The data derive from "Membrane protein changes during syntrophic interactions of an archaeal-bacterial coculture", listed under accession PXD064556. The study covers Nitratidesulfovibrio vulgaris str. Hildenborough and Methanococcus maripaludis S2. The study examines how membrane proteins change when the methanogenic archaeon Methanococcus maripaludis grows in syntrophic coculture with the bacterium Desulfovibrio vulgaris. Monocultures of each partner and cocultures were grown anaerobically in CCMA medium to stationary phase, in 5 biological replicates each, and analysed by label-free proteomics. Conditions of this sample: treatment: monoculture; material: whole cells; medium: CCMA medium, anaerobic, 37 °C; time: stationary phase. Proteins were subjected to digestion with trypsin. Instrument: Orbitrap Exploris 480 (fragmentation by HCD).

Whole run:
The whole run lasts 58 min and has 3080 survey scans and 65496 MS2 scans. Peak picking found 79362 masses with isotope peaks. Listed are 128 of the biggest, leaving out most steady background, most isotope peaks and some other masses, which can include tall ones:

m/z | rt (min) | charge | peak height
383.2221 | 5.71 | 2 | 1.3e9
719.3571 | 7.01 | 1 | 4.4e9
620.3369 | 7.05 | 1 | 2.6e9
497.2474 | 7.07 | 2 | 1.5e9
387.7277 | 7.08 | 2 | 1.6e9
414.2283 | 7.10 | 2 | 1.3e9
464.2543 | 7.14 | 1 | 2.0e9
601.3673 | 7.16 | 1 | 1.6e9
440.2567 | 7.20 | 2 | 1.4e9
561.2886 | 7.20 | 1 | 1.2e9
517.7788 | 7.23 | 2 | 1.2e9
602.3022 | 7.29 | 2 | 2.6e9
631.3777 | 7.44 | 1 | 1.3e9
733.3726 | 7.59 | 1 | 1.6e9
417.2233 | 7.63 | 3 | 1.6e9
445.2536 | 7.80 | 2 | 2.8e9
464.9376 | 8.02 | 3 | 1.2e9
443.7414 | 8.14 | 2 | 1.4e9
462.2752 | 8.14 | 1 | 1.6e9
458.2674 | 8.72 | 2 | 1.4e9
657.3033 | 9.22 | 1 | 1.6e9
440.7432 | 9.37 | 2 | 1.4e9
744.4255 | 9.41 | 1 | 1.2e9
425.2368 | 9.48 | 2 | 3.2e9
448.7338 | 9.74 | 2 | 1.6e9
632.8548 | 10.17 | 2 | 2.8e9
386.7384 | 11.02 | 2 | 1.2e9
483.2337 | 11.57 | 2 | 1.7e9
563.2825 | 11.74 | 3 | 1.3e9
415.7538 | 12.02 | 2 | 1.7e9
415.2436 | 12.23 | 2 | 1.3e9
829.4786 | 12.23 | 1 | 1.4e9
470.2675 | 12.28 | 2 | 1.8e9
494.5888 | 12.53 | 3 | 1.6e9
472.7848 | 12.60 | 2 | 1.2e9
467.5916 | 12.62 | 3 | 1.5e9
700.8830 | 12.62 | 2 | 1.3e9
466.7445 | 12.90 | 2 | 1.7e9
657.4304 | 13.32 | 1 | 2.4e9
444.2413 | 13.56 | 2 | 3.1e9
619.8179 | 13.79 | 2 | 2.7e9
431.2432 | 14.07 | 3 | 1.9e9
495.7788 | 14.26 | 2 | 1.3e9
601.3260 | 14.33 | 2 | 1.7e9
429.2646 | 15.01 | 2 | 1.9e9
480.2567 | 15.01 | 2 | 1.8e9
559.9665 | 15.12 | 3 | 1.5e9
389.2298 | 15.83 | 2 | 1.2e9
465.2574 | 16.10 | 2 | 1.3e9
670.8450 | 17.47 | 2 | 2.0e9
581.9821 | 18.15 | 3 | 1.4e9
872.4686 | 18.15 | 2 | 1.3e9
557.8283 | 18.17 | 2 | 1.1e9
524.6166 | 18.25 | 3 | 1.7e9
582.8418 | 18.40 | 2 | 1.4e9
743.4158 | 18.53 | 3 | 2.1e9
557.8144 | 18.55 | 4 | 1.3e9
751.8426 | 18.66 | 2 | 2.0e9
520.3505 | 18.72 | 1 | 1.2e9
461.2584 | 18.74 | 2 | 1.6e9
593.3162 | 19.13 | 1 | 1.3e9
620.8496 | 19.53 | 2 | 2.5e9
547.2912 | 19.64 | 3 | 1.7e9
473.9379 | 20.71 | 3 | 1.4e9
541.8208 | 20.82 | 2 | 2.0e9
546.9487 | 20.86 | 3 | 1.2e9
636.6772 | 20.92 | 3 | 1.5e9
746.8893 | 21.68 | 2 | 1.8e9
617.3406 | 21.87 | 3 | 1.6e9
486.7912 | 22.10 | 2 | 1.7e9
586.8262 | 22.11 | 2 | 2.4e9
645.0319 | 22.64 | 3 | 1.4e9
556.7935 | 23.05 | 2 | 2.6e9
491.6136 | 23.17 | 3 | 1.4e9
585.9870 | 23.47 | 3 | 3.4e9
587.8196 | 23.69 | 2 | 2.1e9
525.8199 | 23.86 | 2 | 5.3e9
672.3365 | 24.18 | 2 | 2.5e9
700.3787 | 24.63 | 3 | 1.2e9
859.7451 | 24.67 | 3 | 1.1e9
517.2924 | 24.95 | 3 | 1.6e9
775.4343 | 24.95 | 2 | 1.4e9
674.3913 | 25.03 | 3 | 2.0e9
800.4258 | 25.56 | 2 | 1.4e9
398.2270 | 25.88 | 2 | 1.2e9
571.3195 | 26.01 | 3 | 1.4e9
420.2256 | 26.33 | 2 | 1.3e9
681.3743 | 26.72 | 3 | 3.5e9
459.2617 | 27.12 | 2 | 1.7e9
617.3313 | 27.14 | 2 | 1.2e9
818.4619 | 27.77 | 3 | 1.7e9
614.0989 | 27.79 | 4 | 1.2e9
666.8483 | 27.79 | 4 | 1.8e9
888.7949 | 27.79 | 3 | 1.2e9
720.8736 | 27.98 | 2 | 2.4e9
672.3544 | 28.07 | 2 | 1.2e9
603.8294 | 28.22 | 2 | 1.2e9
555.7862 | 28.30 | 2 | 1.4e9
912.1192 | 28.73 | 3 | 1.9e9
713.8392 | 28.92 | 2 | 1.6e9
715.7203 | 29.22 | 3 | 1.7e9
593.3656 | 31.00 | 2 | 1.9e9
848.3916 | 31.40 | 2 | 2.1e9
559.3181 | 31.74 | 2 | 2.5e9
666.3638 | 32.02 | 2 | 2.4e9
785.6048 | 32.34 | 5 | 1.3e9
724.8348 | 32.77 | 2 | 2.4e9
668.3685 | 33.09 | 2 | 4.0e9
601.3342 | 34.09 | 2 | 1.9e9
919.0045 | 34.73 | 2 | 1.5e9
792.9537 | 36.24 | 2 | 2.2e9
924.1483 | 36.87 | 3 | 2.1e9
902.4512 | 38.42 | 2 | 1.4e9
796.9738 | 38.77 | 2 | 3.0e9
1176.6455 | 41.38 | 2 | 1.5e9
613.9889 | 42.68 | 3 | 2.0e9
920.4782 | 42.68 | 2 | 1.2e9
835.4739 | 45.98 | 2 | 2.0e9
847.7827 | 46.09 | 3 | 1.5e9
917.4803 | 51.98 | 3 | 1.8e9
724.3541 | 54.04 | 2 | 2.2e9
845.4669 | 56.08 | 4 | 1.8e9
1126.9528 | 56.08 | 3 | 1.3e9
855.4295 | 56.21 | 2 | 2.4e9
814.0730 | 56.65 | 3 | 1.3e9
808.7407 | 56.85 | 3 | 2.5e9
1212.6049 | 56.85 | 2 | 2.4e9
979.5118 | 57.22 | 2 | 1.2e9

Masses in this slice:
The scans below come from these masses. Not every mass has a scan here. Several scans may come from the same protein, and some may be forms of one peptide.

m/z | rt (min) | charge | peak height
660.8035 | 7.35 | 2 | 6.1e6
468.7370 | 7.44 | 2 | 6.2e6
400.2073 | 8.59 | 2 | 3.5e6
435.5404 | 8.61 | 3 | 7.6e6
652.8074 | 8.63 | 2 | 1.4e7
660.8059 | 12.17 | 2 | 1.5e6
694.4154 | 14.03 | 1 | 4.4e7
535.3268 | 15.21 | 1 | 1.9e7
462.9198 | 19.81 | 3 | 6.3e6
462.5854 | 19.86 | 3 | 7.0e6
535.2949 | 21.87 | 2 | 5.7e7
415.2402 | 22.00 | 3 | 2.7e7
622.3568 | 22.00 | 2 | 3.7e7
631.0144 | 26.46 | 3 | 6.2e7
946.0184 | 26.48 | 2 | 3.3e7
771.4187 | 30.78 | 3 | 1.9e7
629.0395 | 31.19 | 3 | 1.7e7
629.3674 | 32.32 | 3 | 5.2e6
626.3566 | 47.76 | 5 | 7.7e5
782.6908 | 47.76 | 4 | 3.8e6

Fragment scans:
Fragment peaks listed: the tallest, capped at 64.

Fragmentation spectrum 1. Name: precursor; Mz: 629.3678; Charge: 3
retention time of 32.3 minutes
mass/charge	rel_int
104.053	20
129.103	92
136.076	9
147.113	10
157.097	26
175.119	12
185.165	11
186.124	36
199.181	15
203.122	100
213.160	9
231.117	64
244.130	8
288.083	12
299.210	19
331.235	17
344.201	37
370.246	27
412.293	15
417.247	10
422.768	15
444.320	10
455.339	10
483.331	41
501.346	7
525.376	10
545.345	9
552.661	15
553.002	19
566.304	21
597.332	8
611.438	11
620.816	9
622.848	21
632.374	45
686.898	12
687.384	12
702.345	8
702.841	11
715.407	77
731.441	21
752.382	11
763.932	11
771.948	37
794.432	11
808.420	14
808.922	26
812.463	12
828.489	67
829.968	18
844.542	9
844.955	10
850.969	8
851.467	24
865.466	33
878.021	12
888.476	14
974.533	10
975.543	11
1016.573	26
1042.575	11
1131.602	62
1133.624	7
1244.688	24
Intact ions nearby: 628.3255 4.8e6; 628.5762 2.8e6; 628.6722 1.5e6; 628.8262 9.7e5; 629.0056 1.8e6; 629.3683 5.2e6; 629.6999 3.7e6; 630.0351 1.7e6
Peaks accounted for:
  104.053 imm. M
  175.119 y_1
  185.165 internal-VL-CO
  186.124 internal-GK
  203.122 a_2
  213.160 internal-VL
  231.117 b_2
  288.083 internal-N[+0.9840]GD
  299.210 internal-IGK
  344.201 b_3
  412.293 internal-LIGK
  417.247 y_3
  422.768 y_7^2+
  545.345 y_4
  552.661 y_15^3+
  566.304 y_10^2+
  622.848 y_11^2+
  632.374 y_5
  686.898 y_12^2+
  715.407 y_13^2+
  731.441 y_6
  771.948 y_14^2+
  828.489 y_15^2+
  878.021 y_16^2+
  1016.573 y_9
  1131.602 y_10
  1244.688 y_11
Interpretation: MVLIGKIN[+0.9840]GDIVSKLER
Confidence in the match: high, 99%
Protein: Acetylglutamate kinase (argB, Q6M154)

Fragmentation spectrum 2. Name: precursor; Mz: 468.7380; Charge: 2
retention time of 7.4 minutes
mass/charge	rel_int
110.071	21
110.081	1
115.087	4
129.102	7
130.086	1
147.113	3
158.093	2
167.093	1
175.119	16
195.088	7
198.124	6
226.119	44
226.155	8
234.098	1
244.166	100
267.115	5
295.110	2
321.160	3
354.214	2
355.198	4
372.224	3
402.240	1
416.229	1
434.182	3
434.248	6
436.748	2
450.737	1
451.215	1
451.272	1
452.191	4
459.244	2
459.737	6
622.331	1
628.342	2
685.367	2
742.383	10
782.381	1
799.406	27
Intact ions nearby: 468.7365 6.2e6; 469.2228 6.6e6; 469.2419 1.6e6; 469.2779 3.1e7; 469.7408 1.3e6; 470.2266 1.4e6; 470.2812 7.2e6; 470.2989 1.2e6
Peaks accounted for:
  110.071 imm. H
  158.093 y_1-NH3
  167.093 a_2
  175.119 y_1
  195.088 b_2
  234.098 b_3-H2O
  628.342 y_5
  685.367 y_6
  742.383 y_7
  782.381 y_8-NH3
  799.406 y_8
Interpretation: HGGGPEINR
Confidence in the match: high, 99%
Protein: Acetylglutamate kinase (argB, Q6M154)

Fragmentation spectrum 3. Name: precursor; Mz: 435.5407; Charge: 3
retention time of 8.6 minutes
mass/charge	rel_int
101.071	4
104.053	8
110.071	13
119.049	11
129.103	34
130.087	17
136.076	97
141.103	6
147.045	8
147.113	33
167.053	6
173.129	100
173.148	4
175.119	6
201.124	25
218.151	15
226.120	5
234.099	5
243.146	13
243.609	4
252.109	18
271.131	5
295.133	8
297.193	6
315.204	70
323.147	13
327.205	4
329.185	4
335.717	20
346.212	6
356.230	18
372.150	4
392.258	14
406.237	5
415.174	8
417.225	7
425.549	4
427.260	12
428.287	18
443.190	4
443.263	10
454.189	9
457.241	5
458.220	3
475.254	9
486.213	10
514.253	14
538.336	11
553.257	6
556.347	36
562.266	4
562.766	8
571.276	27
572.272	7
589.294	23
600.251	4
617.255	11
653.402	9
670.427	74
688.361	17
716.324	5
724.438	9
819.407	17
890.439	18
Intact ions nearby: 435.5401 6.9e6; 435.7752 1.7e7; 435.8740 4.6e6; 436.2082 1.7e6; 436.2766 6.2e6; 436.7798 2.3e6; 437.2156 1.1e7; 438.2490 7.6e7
Peaks accounted for:
  101.071 imm. Q
  104.053 imm. M
  110.071 imm. H
  129.103 y_1-H2O
  130.087 y_1-NH3
  136.076 imm. Y
  147.113 y_1
  201.124 y_2-NH3
  218.151 y_2
  243.609 b_5^2+
  252.109 internal-GGH
  323.147 internal-GGHA
  329.185 y_3-NH3
  346.212 y_3
  415.174 b_4
  443.190 internal-NEQA
  457.241 y_4-H2O
  458.220 y_4-NH3
  475.254 y_4
  486.213 b_5
  514.253 y_9^2+
  562.266 y_11-H2O^2+
  562.766 y_11-NH3^2+
  571.276 y_11^2+
  572.272 y_5-NH3
  589.294 y_5
  617.255 b_6
  688.361 y_6
  716.324 b_7
  819.407 y_7
  890.439 y_8
Interpretation: YGGHAMVNEQAK
Confidence in the match: high, 99%
Protein: Acetylglutamate kinase (argB, Q6M154)
Likely co-fragmented peptide: SLNKIPAK (2+), giving y_3 315.204, y_4 428.287, b_4 443.263, b_5 556.347, b_6 653.402, y_6 670.427, b_7 724.438

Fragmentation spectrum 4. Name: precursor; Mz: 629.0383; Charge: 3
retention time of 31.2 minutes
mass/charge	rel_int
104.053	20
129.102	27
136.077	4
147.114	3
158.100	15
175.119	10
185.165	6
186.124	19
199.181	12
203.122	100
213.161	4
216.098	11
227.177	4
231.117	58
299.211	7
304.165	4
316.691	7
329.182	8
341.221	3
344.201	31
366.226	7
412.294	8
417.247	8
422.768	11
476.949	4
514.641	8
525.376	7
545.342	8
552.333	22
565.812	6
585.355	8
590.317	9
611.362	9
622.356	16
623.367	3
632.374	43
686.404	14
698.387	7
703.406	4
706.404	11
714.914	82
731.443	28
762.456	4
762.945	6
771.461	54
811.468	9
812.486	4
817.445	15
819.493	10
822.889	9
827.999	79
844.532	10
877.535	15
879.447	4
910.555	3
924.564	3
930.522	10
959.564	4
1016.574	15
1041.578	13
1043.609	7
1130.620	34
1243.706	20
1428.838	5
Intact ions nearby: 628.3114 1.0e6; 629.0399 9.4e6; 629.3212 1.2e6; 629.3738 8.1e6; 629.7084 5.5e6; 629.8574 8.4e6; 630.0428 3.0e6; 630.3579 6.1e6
Against scan 1, the neutral mass is about 0.99 Da lighter. Recurring here: that scan's b_3, y_1, y_3, y_4, y_5, y_6, y_7^2+ and y_9. Moved by the same mass, divided by the ion's charge: scan 1's y_10 to 1130.620, y_10^2+ to 565.812, y_11 to 1243.706, y_11^2+ to 622.356, y_12^2+ to 686.404.
Peaks accounted for:
  104.053 imm. M
  175.119 y_1
  185.165 internal-VL-CO
  186.124 internal-GK
  199.181 internal-LI-CO
  203.122 a_2
  213.161 internal-VL
  227.177 internal-LI
  231.117 b_2
  299.211 internal-IGK
  304.165 y_2
  316.691 y_5^2+
  344.201 b_3
  366.226 y_6^2+
  412.294 internal-LIGK
  417.247 y_3
  422.768 y_7^2+
  514.641 y_14^3+
  545.342 y_4
  552.333 y_15^3+
  565.812 y_10^2+
  585.355 y_16^3+
  622.356 y_11^2+
  623.367 precursor-NH3^3+
  632.374 y_5
  686.404 y_12^2+
  706.404 y_13-NH3^2+
  714.914 y_13^2+
  731.443 y_6
  762.456 y_14-H2O^2+
  762.945 y_14-NH3^2+
  771.461 y_14^2+
  819.493 y_15-NH3^2+
  827.999 y_15^2+
  844.532 y_7
  877.535 y_16^2+
  959.564 y_8
  1016.574 y_9
  1041.578 b_10
  1130.620 y_10
  1243.706 y_11
Interpretation: MVLIGKINGDIVSKLER
Confidence in the match: high, 99%
Protein: Acetylglutamate kinase (argB, Q6M154)
Likely co-fragmented peptide: TNLLNISGDLAK (2+), giving y_1 147.114, b_2 216.098, b_3 329.182, y_6 590.317, y_7 703.406, y_8 817.445, y_10 1043.609

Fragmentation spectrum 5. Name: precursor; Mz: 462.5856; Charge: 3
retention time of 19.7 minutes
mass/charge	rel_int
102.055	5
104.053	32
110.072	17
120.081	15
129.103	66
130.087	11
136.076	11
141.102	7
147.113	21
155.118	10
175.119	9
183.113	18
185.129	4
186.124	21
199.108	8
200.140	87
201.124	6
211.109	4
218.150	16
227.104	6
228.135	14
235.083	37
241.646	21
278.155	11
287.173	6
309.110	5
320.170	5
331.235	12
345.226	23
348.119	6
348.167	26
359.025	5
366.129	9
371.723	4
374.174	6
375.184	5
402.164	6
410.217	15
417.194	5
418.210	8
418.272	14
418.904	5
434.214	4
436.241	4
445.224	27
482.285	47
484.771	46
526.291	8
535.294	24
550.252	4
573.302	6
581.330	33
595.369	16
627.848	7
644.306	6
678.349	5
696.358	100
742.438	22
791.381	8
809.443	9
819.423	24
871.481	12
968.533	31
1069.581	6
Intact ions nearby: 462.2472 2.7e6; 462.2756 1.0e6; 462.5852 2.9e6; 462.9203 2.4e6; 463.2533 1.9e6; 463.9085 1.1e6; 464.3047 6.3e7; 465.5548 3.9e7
Peaks accounted for:
  102.055 imm. E
  104.053 imm. M
  110.072 imm. H
  120.081 imm. F
  175.119 y_1
  241.646 y_4^2+
  287.173 internal-GKT
  345.226 y_3
  371.723 y_6^2+
  374.174 internal-PEF
  418.210 b_4
  418.904 y_11^3+
  436.241 y_7^2+
  482.285 y_4
  484.771 y_8^2+
  526.291 y_9-H2O^2+
  535.294 y_9^2+
  595.369 y_5
  627.848 y_11^2+
  644.306 b_6
  742.438 y_6
  791.381 b_7
  871.481 y_7
  968.533 y_8
  1069.581 y_9
Interpretation: MGKTPEFIHGLR
Confidence in the match: high, 99%
Protein: Acetylglutamate kinase (argB, Q6M154)
Likely co-fragmented peptide: NLDYSLAK (2+), giving y_1 147.113, y_2 218.150, b_2 228.135, y_3 331.235, y_5 581.330, y_6 696.358, y_7 809.443

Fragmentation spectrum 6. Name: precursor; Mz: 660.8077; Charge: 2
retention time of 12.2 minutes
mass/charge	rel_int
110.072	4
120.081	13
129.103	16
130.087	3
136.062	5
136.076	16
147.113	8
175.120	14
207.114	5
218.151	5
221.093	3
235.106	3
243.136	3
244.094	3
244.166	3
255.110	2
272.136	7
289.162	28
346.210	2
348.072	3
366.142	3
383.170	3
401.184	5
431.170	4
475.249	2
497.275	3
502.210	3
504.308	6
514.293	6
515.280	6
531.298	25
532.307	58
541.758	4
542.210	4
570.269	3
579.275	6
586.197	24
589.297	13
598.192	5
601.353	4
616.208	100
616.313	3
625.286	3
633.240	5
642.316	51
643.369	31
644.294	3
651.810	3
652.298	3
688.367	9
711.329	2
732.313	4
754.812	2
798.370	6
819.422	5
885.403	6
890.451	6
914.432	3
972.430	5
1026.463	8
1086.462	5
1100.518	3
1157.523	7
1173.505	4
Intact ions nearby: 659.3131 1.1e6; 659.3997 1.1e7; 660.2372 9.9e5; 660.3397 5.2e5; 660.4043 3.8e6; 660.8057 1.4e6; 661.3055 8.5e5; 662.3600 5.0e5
Against scan 3, the neutral mass is about 16.00 Da heavier. Shared peaks include scan 3's y_1, y_2, y_3, y_4, y_5 and y_6. Shifted by that mass, divided by the ion's charge: that scan's b_6 to 633.240, b_7 to 732.313, y_11^2+ to 579.275.
Peaks accounted for:
  110.072 imm. H
  129.103 y_1-H2O
  130.087 y_1-NH3
  136.076 imm. Y
  147.113 y_1
  218.151 y_2
  221.093 b_2
  346.210 y_3
  475.249 y_4
  541.758 y_10-H2O^2+
  570.269 y_11-H2O^2+
  579.275 y_11^2+
  589.297 y_5
  633.240 b_6
  651.810 precursor-H2O^2+
  652.298 precursor-NH3^2+
  688.367 y_6
  732.313 b_7
  1026.463 y_9-NH3
  1100.518 y_10
  1157.523 y_11
Interpretation: YGGHAM[+15.9949]VNEQAK
Confidence in the match: low, 55%
Close rivals: YGGH[+15.9949]AMVNEQAK [low, 45%]
These differ only in where the modification sits.
Protein: Acetylglutamate kinase (argB, Q6M154)

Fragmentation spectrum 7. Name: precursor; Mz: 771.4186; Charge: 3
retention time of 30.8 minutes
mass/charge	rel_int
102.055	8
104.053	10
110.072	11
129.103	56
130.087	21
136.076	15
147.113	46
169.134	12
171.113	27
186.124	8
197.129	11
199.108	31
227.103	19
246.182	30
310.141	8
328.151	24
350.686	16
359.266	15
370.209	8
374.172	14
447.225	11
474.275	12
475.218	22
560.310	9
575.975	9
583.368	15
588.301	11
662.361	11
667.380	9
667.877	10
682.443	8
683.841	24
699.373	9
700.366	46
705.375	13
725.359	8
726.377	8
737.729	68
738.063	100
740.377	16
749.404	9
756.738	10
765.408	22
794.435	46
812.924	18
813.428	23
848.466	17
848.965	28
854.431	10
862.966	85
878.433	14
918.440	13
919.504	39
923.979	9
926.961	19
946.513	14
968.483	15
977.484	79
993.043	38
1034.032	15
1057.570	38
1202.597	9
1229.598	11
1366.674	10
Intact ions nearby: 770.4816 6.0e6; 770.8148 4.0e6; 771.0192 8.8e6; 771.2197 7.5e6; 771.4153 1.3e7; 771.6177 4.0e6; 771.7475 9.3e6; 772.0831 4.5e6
Peaks accounted for:
  102.055 imm. E
  110.072 imm. H
  129.103 y_1-H2O
  130.087 y_1-NH3
  147.113 y_1
  171.113 a_2
  199.108 b_2
  227.103 internal-PE
  246.182 y_2
  310.141 b_3-H2O
  328.151 b_3
  359.266 y_3
  374.172 internal-PEF
  447.225 a_4
  475.218 b_4
  560.310 a_5
  588.301 b_5
  662.361 y_17^3+
  705.375 y_18^3+
  725.359 b_6
  737.729 y_19^3+
  738.063 y_19^3+ M+1
  765.408 precursor-H2O^3+
  794.435 y_14^2+
  854.431 b_15-H2O^2+
  862.966 y_15^2+
  919.504 y_16^2+
  946.513 y_8
  968.483 b_17-H2O^2+
  977.484 b_17^2+
  993.043 y_17^2+
  1034.032 b_18^2+
  1057.570 y_18^2+
Interpretation: TPEFIHGLRVTDEETLDIVK
Confidence in the match: fairly high, 90%
Protein: Acetylglutamate kinase (argB, Q6M154)

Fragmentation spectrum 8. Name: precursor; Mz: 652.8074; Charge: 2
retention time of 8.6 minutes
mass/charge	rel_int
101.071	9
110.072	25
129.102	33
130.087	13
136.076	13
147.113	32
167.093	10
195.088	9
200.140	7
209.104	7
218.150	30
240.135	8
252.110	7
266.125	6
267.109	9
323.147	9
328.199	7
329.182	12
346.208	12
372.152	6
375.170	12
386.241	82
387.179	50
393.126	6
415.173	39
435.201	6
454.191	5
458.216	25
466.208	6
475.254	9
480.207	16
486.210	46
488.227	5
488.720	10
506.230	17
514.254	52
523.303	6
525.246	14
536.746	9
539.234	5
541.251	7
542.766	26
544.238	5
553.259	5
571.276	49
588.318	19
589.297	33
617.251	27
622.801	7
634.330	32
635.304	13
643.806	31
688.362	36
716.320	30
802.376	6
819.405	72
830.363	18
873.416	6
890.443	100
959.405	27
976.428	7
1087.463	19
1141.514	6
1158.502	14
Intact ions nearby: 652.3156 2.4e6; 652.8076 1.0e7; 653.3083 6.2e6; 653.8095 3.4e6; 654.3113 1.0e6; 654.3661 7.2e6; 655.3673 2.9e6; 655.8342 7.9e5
The same neutral mass as scan 3, at another charge and at about the same time. Shared peaks include scan 3's y_3, y_4, y_5, y_6, y_7, y_8, y_9^2+ and y_11^2+.
Peaks accounted for:
  101.071 imm. Q
  110.072 imm. H
  129.102 y_1-H2O
  130.087 y_1-NH3
  136.076 imm. Y
  147.113 y_1
  167.093 internal-GH-CO
  195.088 internal-GH
  200.140 y_2-H2O
  209.104 internal-HA
  218.150 y_2
  252.110 internal-GGH
  266.125 internal-GHA
  323.147 internal-GGHA
  328.199 y_3-H2O
  329.182 y_3-NH3
  346.208 y_3
  372.152 internal-NEQ
  387.179 a_4
  415.173 b_4
  458.216 a_5
  475.254 y_4
  480.207 b_9^2+
  486.210 b_5
  514.254 y_9^2+
  542.766 y_10^2+
  544.238 b_10^2+
  571.276 y_11^2+
  589.297 y_5
  617.251 b_6
  643.806 precursor-H2O^2+
  688.362 y_6
  716.320 b_7
  802.376 y_7-NH3
  819.405 y_7
  830.363 b_8
  873.416 y_8-NH3
  890.443 y_8
  959.405 b_9
  1087.463 b_10
  1158.502 b_11
Interpretation: YGGHAMVNEQAK
Confidence in the match: high, 99%
Protein: Acetylglutamate kinase (argB, Q6M154)

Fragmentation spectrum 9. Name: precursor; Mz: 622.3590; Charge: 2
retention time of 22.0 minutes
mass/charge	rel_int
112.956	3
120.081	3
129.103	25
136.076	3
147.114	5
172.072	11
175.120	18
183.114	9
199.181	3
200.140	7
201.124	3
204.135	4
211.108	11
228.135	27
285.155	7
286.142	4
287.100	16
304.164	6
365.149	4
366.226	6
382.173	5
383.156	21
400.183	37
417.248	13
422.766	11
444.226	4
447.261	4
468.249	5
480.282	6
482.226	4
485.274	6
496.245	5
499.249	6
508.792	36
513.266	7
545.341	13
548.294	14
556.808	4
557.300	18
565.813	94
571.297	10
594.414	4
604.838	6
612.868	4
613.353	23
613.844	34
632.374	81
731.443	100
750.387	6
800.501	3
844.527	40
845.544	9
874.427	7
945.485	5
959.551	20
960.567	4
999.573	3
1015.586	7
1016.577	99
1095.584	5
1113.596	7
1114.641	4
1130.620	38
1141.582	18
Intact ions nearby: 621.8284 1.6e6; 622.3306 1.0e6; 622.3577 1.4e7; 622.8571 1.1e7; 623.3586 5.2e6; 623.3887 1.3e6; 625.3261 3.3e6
Against scan 4, this peptide measures about 641.39 Da lighter. Shared peaks include scan 4's y_6, y_6^2+, y_7, y_7^2+, y_8, y_9, y_10 and y_10^2+. Moved by the same mass: scan 4's b_10 to 400.183 (b_4 here).
Peaks accounted for:
  172.072 internal-NG
  175.120 y_1
  200.140 a_2
  211.108 b_2-NH3
  228.135 b_2
  285.155 b_3
  286.142 internal-GDI
  287.100 internal-NGD
  304.164 y_2
  366.226 y_6^2+
  382.173 b_4-H2O
  383.156 b_4-NH3
  400.183 b_4
  417.248 y_3
  422.766 y_7^2+
  480.282 y_8^2+
  485.274 a_5
  496.245 b_5-NH3
  508.792 y_9^2+
  513.266 b_5
  545.341 y_4
  556.808 y_10-H2O^2+
  557.300 y_10-NH3^2+
  565.813 y_10^2+
  613.353 precursor-H2O^2+
  613.844 precursor-NH3^2+
  632.374 y_5
  731.443 y_6
  844.527 y_7
  959.551 y_8
  1016.577 y_9
  1113.596 y_10-NH3
  1130.620 y_10
Interpretation: INGDIVSKLER
Confidence in the match: high, 99%
Protein: Acetylglutamate kinase (argB, Q6M154)

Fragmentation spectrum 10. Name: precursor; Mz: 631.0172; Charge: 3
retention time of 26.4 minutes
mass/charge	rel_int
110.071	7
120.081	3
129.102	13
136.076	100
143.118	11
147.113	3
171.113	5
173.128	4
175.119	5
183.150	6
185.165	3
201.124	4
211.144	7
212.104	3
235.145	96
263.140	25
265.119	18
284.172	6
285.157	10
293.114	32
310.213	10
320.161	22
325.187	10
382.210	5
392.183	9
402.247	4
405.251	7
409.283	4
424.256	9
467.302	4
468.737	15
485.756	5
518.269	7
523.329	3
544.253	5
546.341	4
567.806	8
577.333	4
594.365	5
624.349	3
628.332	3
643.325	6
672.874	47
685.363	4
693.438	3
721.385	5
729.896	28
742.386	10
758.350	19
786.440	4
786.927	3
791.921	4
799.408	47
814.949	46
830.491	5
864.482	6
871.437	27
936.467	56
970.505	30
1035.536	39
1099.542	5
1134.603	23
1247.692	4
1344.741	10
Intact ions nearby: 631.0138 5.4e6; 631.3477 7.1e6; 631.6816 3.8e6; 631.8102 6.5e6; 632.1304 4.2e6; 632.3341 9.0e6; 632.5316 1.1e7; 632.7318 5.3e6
Against scan 2, this peptide measures about 954.57 Da heavier. Recurring here: scan 2's y_1, y_6, y_7 and y_8.
Peaks accounted for:
  110.071 imm. H
  136.076 imm. Y
  143.118 internal-GI-CO
  171.113 internal-GI
  175.119 y_1
  183.150 internal-PI-CO
  211.144 internal-PI
  212.104 internal-NP
  235.145 a_2
  263.140 b_2
  285.157 internal-GIN
  310.213 internal-PIV
  320.161 b_3
  325.187 internal-INP
  382.210 internal-GINP
  402.247 y_3
  409.283 internal-PIVV
  424.256 internal-NPIV
  468.737 y_9^2+
  518.269 y_10^2+
  546.341 internal-PIVVH
  567.806 y_11^2+
  624.349 y_12^2+
  672.874 y_13^2+
  685.363 y_6
  721.385 y_14-NH3^2+
  729.896 y_14^2+
  742.386 y_7
  786.440 y_15^2+
  799.408 y_8
  814.949 y_16^2+
  864.482 y_17^2+
  936.467 y_9
  1035.536 y_10
  1134.603 y_11
  1247.692 y_12
  1344.741 y_13
Interpretation: YVGINPIVVHGGGPEINR
Confidence in the match: high, 99%
Protein: Acetylglutamate kinase (argB, Q6M154)
Likely co-fragmented peptide: YEVLDVMEHK (2+), giving y_1 147.113, y_2 284.172, b_2 293.114, b_3 392.183, y_4 544.253, y_5 643.325, y_6 758.350, y_7 871.437, y_8 970.505, y_9 1099.542

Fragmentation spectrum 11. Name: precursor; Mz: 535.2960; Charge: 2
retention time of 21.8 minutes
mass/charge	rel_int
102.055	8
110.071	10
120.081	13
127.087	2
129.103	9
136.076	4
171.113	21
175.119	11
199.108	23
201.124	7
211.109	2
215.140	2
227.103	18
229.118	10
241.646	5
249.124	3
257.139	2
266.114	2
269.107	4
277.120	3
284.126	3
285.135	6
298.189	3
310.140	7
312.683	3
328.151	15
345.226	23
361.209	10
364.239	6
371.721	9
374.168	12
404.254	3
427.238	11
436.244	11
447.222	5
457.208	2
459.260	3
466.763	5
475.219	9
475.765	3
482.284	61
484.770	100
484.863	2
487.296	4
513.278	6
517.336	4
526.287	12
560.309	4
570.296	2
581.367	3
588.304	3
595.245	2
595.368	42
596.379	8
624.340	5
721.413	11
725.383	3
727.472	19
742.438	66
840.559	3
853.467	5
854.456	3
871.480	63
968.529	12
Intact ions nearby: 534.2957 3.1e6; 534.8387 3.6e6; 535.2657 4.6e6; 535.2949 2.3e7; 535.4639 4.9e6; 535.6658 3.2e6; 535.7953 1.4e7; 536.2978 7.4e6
Against scan 5, this peptide measures about 316.16 Da lighter. The peaks in common include that scan's y_4^2+, y_5, y_6, y_6^2+, y_7, y_7^2+, y_8 and y_8^2+. Shifted by that mass: that scan's b_6 to 328.151 (b_3 here), b_7 to 475.219 (b_4 here).
Peaks accounted for:
  102.055 imm. E
  110.071 imm. H
  120.081 imm. F
  171.113 a_2
  175.119 y_1
  199.108 b_2
  227.103 internal-PE
  241.646 y_4^2+
  249.124 internal-EF-CO
  277.120 internal-EF
  298.189 y_5^2+
  310.140 b_3-H2O
  328.151 b_3
  345.226 y_3
  371.721 y_6^2+
  427.238 y_7-H2O^2+
  436.244 y_7^2+
  447.222 a_4
  457.208 b_4-H2O
  475.219 b_4
  475.765 y_8-H2O^2+
  482.284 y_4
  484.770 y_8^2+
  526.287 precursor-H2O^2+
  560.309 a_5
  570.296 b_5-H2O
  588.304 b_5
  595.368 y_5
  742.438 y_6
  853.467 y_7-H2O
  854.456 y_7-NH3
  871.480 y_7
  968.529 y_8
Interpretation: TPEFIHGLR
Confidence in the match: high, 99%
Protein: Acetylglutamate kinase (argB, Q6M154)
Likely co-fragmented peptide: EVIPILKEK (2+), giving b_2 229.118, y_3 404.254, y_4 517.336, y_6 727.472, y_7 840.559

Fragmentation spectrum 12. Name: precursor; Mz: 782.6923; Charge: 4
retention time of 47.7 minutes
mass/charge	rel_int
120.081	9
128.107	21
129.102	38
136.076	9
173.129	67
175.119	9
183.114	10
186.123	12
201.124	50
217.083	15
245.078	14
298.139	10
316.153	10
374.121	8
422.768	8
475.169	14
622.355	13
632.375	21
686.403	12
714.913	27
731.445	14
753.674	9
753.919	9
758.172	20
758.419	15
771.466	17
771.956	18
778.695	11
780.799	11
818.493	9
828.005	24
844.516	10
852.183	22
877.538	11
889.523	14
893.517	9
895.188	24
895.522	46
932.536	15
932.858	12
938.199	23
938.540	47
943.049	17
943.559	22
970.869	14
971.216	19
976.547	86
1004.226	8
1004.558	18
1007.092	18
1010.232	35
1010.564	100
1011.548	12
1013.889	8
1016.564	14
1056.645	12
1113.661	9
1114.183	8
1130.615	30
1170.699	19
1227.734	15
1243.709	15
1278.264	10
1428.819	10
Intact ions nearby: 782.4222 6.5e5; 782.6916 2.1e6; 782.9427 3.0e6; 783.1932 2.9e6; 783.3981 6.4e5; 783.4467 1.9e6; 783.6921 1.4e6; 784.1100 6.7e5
Relative to scan 4, this peptide measures about 1242.65 Da heavier. Shared peaks include scan 4's y_10, y_11, y_11^2+, y_12^2+, y_13^2+, y_14^2+, y_15^2+ and y_16^2+.
Peaks accounted for:
  173.129 a_2
  175.119 y_1
  183.114 b_2-H2O
  186.123 internal-GK
  201.124 b_2
  217.083 internal-TD
  245.078 internal-DE
  298.139 b_3-H2O
  316.153 b_3
  374.121 internal-DEE
  422.768 y_7^2+
  475.169 internal-TDEE
  622.355 y_11^2+
  632.375 y_5
  686.403 y_12^2+
  714.913 y_13^2+
  731.445 y_6
  771.466 y_14^2+
  780.799 y_21^3+
  818.493 y_22^3+
  828.005 y_15^2+
  844.516 y_7
  852.183 y_23^3+
  877.538 y_16^2+
  895.188 y_24^3+
  895.522 y_24^3+ M+1
  938.199 y_25^3+
  938.540 y_25^3+ M+1
  943.049 y_17^2+
  943.559 y_17^2+ M+1
  976.547 y_26^3+
  1007.092 y_18^2+
  1010.232 y_27^3+
  1010.564 y_27^3+ M+1
  1016.564 y_9
  1056.645 y_19^2+
  1130.615 y_10
  1170.699 y_21^2+
  1243.709 y_11
  1428.819 y_13
Interpretation: VTDEETLDIVKMVLIGKINGDIVSKLER
Confidence in the match: high, 99%
Protein: Acetylglutamate kinase (argB, Q6M154)

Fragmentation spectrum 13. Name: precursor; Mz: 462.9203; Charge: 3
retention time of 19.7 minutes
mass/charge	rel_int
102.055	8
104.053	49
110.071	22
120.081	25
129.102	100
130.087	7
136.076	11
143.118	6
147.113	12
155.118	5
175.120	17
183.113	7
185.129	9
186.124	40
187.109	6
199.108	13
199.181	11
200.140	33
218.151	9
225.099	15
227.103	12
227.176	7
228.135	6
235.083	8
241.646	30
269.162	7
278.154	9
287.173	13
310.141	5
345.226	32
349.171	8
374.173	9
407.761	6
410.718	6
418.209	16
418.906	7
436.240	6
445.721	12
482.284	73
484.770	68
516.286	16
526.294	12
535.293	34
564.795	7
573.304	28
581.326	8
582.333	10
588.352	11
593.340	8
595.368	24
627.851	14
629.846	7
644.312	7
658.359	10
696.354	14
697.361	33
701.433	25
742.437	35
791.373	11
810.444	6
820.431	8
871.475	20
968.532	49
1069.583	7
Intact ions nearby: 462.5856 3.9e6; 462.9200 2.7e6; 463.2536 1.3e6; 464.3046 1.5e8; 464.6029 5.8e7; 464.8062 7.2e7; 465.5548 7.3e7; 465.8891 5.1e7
Peaks accounted for:
  102.055 imm. E
  104.053 imm. M
  110.071 imm. H
  120.081 imm. F
  175.120 y_1
  186.124 internal-GK
  199.108 internal-TP
  227.103 internal-PE
  241.646 y_4^2+
  269.162 internal-GKT-H2O
  287.173 internal-GKT
  345.226 y_3
  374.173 internal-PEF
  418.209 b_4
  418.906 y_11^3+
  436.240 y_7^2+
  482.284 y_4
  484.770 y_8^2+
  526.294 y_9-H2O^2+
  535.293 y_9^2+
  595.368 y_5
  627.851 y_11^2+
  644.312 b_6
  742.437 y_6
  791.373 b_7
  871.475 y_7
  968.532 y_8
  1069.583 y_9
Interpretation: MGKTPEFIHGLR isolated at M+1
Confidence in the match: high, 99%
Protein: Acetylglutamate kinase (argB, Q6M154)

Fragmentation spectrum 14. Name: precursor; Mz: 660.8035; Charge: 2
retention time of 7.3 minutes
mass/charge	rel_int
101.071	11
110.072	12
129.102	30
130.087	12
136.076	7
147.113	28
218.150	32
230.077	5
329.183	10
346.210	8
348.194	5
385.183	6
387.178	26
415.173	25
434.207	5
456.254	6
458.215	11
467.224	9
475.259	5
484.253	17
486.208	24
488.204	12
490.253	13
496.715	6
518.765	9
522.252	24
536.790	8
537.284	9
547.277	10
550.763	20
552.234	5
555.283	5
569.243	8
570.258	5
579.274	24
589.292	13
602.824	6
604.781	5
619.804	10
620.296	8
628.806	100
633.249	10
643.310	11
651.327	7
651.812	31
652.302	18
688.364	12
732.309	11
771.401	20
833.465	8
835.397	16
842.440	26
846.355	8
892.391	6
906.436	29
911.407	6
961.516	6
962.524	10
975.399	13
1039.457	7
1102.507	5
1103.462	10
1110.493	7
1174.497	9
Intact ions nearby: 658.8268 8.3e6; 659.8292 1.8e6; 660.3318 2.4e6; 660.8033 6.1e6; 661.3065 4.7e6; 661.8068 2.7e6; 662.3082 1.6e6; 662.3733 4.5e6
Compared with scan 3, the neutral mass is about 15.99 Da heavier. Shared peaks include scan 3's b_4, b_5, y_1, y_2, y_3, y_5 and y_6. Shifted by that mass, divided by the ion's charge: that scan's b_6 to 633.249, b_7 to 732.309, y_7 to 835.397, y_8 to 906.436, y_9^2+ to 522.252.
Peaks accounted for:
  101.071 imm. Q
  110.072 imm. H
  129.102 y_1-H2O
  130.087 y_1-NH3
  136.076 imm. Y
  147.113 y_1
  218.150 y_2
  329.183 y_3-NH3
  346.210 y_3
  387.178 a_4
  415.173 b_4
  458.215 a_5
  486.208 b_5
  488.204 b_9^2+
  490.253 y_9-CH4SO^2+
  518.765 y_10-CH4SO^2+
  522.252 y_9^2+
  547.277 y_11-CH4SO^2+
  550.763 y_10^2+
  552.234 b_10^2+
  579.274 y_11^2+
  589.292 y_5
  628.806 precursor-CH4SO^2+
  633.249 b_6
  688.364 y_6
  732.309 b_7
  771.401 y_7-CH4SO
  835.397 y_7
  842.440 y_8-CH4SO
  846.355 b_8
  906.436 y_8
  911.407 b_9-CH4SO
  975.399 b_9
  1039.457 b_10-CH4SO
  1103.462 b_10
  1110.493 b_11-CH4SO
  1174.497 b_11
Interpretation: YGGHAM[+15.9949]VNEQAK
Confidence in the match: high, 99%
Protein: Acetylglutamate kinase (argB, Q6M154)

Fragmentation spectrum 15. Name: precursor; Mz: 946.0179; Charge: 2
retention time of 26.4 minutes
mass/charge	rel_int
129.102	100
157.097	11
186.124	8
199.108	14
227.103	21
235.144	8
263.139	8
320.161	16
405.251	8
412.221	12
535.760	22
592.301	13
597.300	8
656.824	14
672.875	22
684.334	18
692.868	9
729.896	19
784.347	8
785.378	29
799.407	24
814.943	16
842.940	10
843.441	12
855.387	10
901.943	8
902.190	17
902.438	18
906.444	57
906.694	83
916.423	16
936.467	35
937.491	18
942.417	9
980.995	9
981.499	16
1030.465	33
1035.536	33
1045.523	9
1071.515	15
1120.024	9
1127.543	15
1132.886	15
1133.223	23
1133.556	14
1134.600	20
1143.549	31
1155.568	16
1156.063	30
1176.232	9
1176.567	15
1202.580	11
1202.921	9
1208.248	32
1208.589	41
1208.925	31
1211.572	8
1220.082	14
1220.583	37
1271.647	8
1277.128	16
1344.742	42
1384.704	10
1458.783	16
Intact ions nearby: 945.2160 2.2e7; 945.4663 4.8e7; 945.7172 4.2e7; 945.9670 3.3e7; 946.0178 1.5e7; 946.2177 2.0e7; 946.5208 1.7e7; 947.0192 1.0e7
The same neutral mass as scan 10, in a different charge state and at about the same time. The peaks in common include scan 10's y_8, y_9, y_10, y_11, y_13, y_13^2+, y_14^2+ and y_16^2+.
Peaks accounted for:
  235.144 a_2
  263.139 b_2
  320.161 b_3
  672.875 y_13^2+
  729.896 y_14^2+
  799.407 y_8
  814.943 y_16^2+
  936.467 y_9
  1035.536 y_10
  1134.600 y_11
  1344.742 y_13
  1458.783 y_14
Interpretation: YVGINPIVVHGGGPEINR
Confidence in the match: fairly high, 90%
Protein: Acetylglutamate kinase (argB, Q6M154)

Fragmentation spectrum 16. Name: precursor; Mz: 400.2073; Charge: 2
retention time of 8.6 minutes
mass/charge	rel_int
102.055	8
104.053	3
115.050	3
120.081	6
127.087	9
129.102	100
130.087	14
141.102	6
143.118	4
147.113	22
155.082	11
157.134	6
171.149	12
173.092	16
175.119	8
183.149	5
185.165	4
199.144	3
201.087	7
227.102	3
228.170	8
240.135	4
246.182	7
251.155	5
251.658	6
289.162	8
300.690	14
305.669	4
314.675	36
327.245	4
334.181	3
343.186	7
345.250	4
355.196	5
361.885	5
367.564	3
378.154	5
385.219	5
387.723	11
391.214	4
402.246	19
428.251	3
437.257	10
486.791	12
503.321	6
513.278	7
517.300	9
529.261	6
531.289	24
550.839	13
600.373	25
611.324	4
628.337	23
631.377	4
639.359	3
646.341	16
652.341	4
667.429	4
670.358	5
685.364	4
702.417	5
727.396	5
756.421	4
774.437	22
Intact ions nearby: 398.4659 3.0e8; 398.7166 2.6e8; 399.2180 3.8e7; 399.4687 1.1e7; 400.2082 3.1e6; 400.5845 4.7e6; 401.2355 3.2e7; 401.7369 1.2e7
Relative to scan 2, this peptide measures about 137.06 Da lighter. The peaks in common include that scan's y_1, y_5 and y_6.
Peaks accounted for:
  102.055 imm. E
  115.050 b_2
  175.119 y_1
  289.162 y_2
  305.669 y_5-H2O^2+
  314.675 y_5^2+
  334.181 y_6-H2O^2+
  343.186 y_6^2+
  385.219 y_3-NH3
  402.246 y_3
  513.278 y_4-H2O
  531.289 y_4
  628.337 y_5
  685.364 y_6
Interpretation: GGGPEINR
Confidence in the match: high, 99%
Protein: Acetylglutamate kinase (argB, Q6M154)

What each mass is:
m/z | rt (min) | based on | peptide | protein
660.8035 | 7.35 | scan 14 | YGGHAM[+15.9949]VNEQAK | argB
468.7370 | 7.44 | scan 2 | HGGGPEINR | argB
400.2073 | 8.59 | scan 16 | GGGPEINR | argB
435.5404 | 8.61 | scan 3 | YGGHAMVNEQAK | argB
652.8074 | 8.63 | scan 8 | YGGHAMVNEQAK | argB
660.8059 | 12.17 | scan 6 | YGGHAM[+15.9949]VNEQAK (site uncertain) | argB
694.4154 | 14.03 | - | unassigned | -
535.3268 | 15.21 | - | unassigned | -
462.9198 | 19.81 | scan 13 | MGKTPEFIHGLR isolated at M+1 | argB
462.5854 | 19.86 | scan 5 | MGKTPEFIHGLR | argB
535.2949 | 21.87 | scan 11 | TPEFIHGLR | argB
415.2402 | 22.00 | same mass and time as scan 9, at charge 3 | INGDIVSKLER | argB
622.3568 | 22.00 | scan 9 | INGDIVSKLER | argB
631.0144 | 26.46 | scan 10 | YVGINPIVVHGGGPEINR | argB
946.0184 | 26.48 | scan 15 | YVGINPIVVHGGGPEINR | argB
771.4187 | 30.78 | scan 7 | TPEFIHGLRVTDEETLDIVK | argB
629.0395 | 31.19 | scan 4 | MVLIGKINGDIVSKLER | argB
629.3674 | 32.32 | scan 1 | MVLIGKIN[+0.9840]GDIVSKLER | argB
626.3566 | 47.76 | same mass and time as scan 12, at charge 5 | VTDEETLDIVKMVLIGKINGDIVSKLER | argB
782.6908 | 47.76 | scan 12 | VTDEETLDIVKMVLIGKINGDIVSKLER | argB

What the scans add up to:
- Scans 1, 2, 3, 4, 5, 6, 7, 8, 9, 10, 11, 12, 13, 14, 15 and 16: 10 peptides of Acetylglutamate kinase (argB, Q6M154). These scans cover residues 29-40, 52-69 and 74-113 of its 294 residues.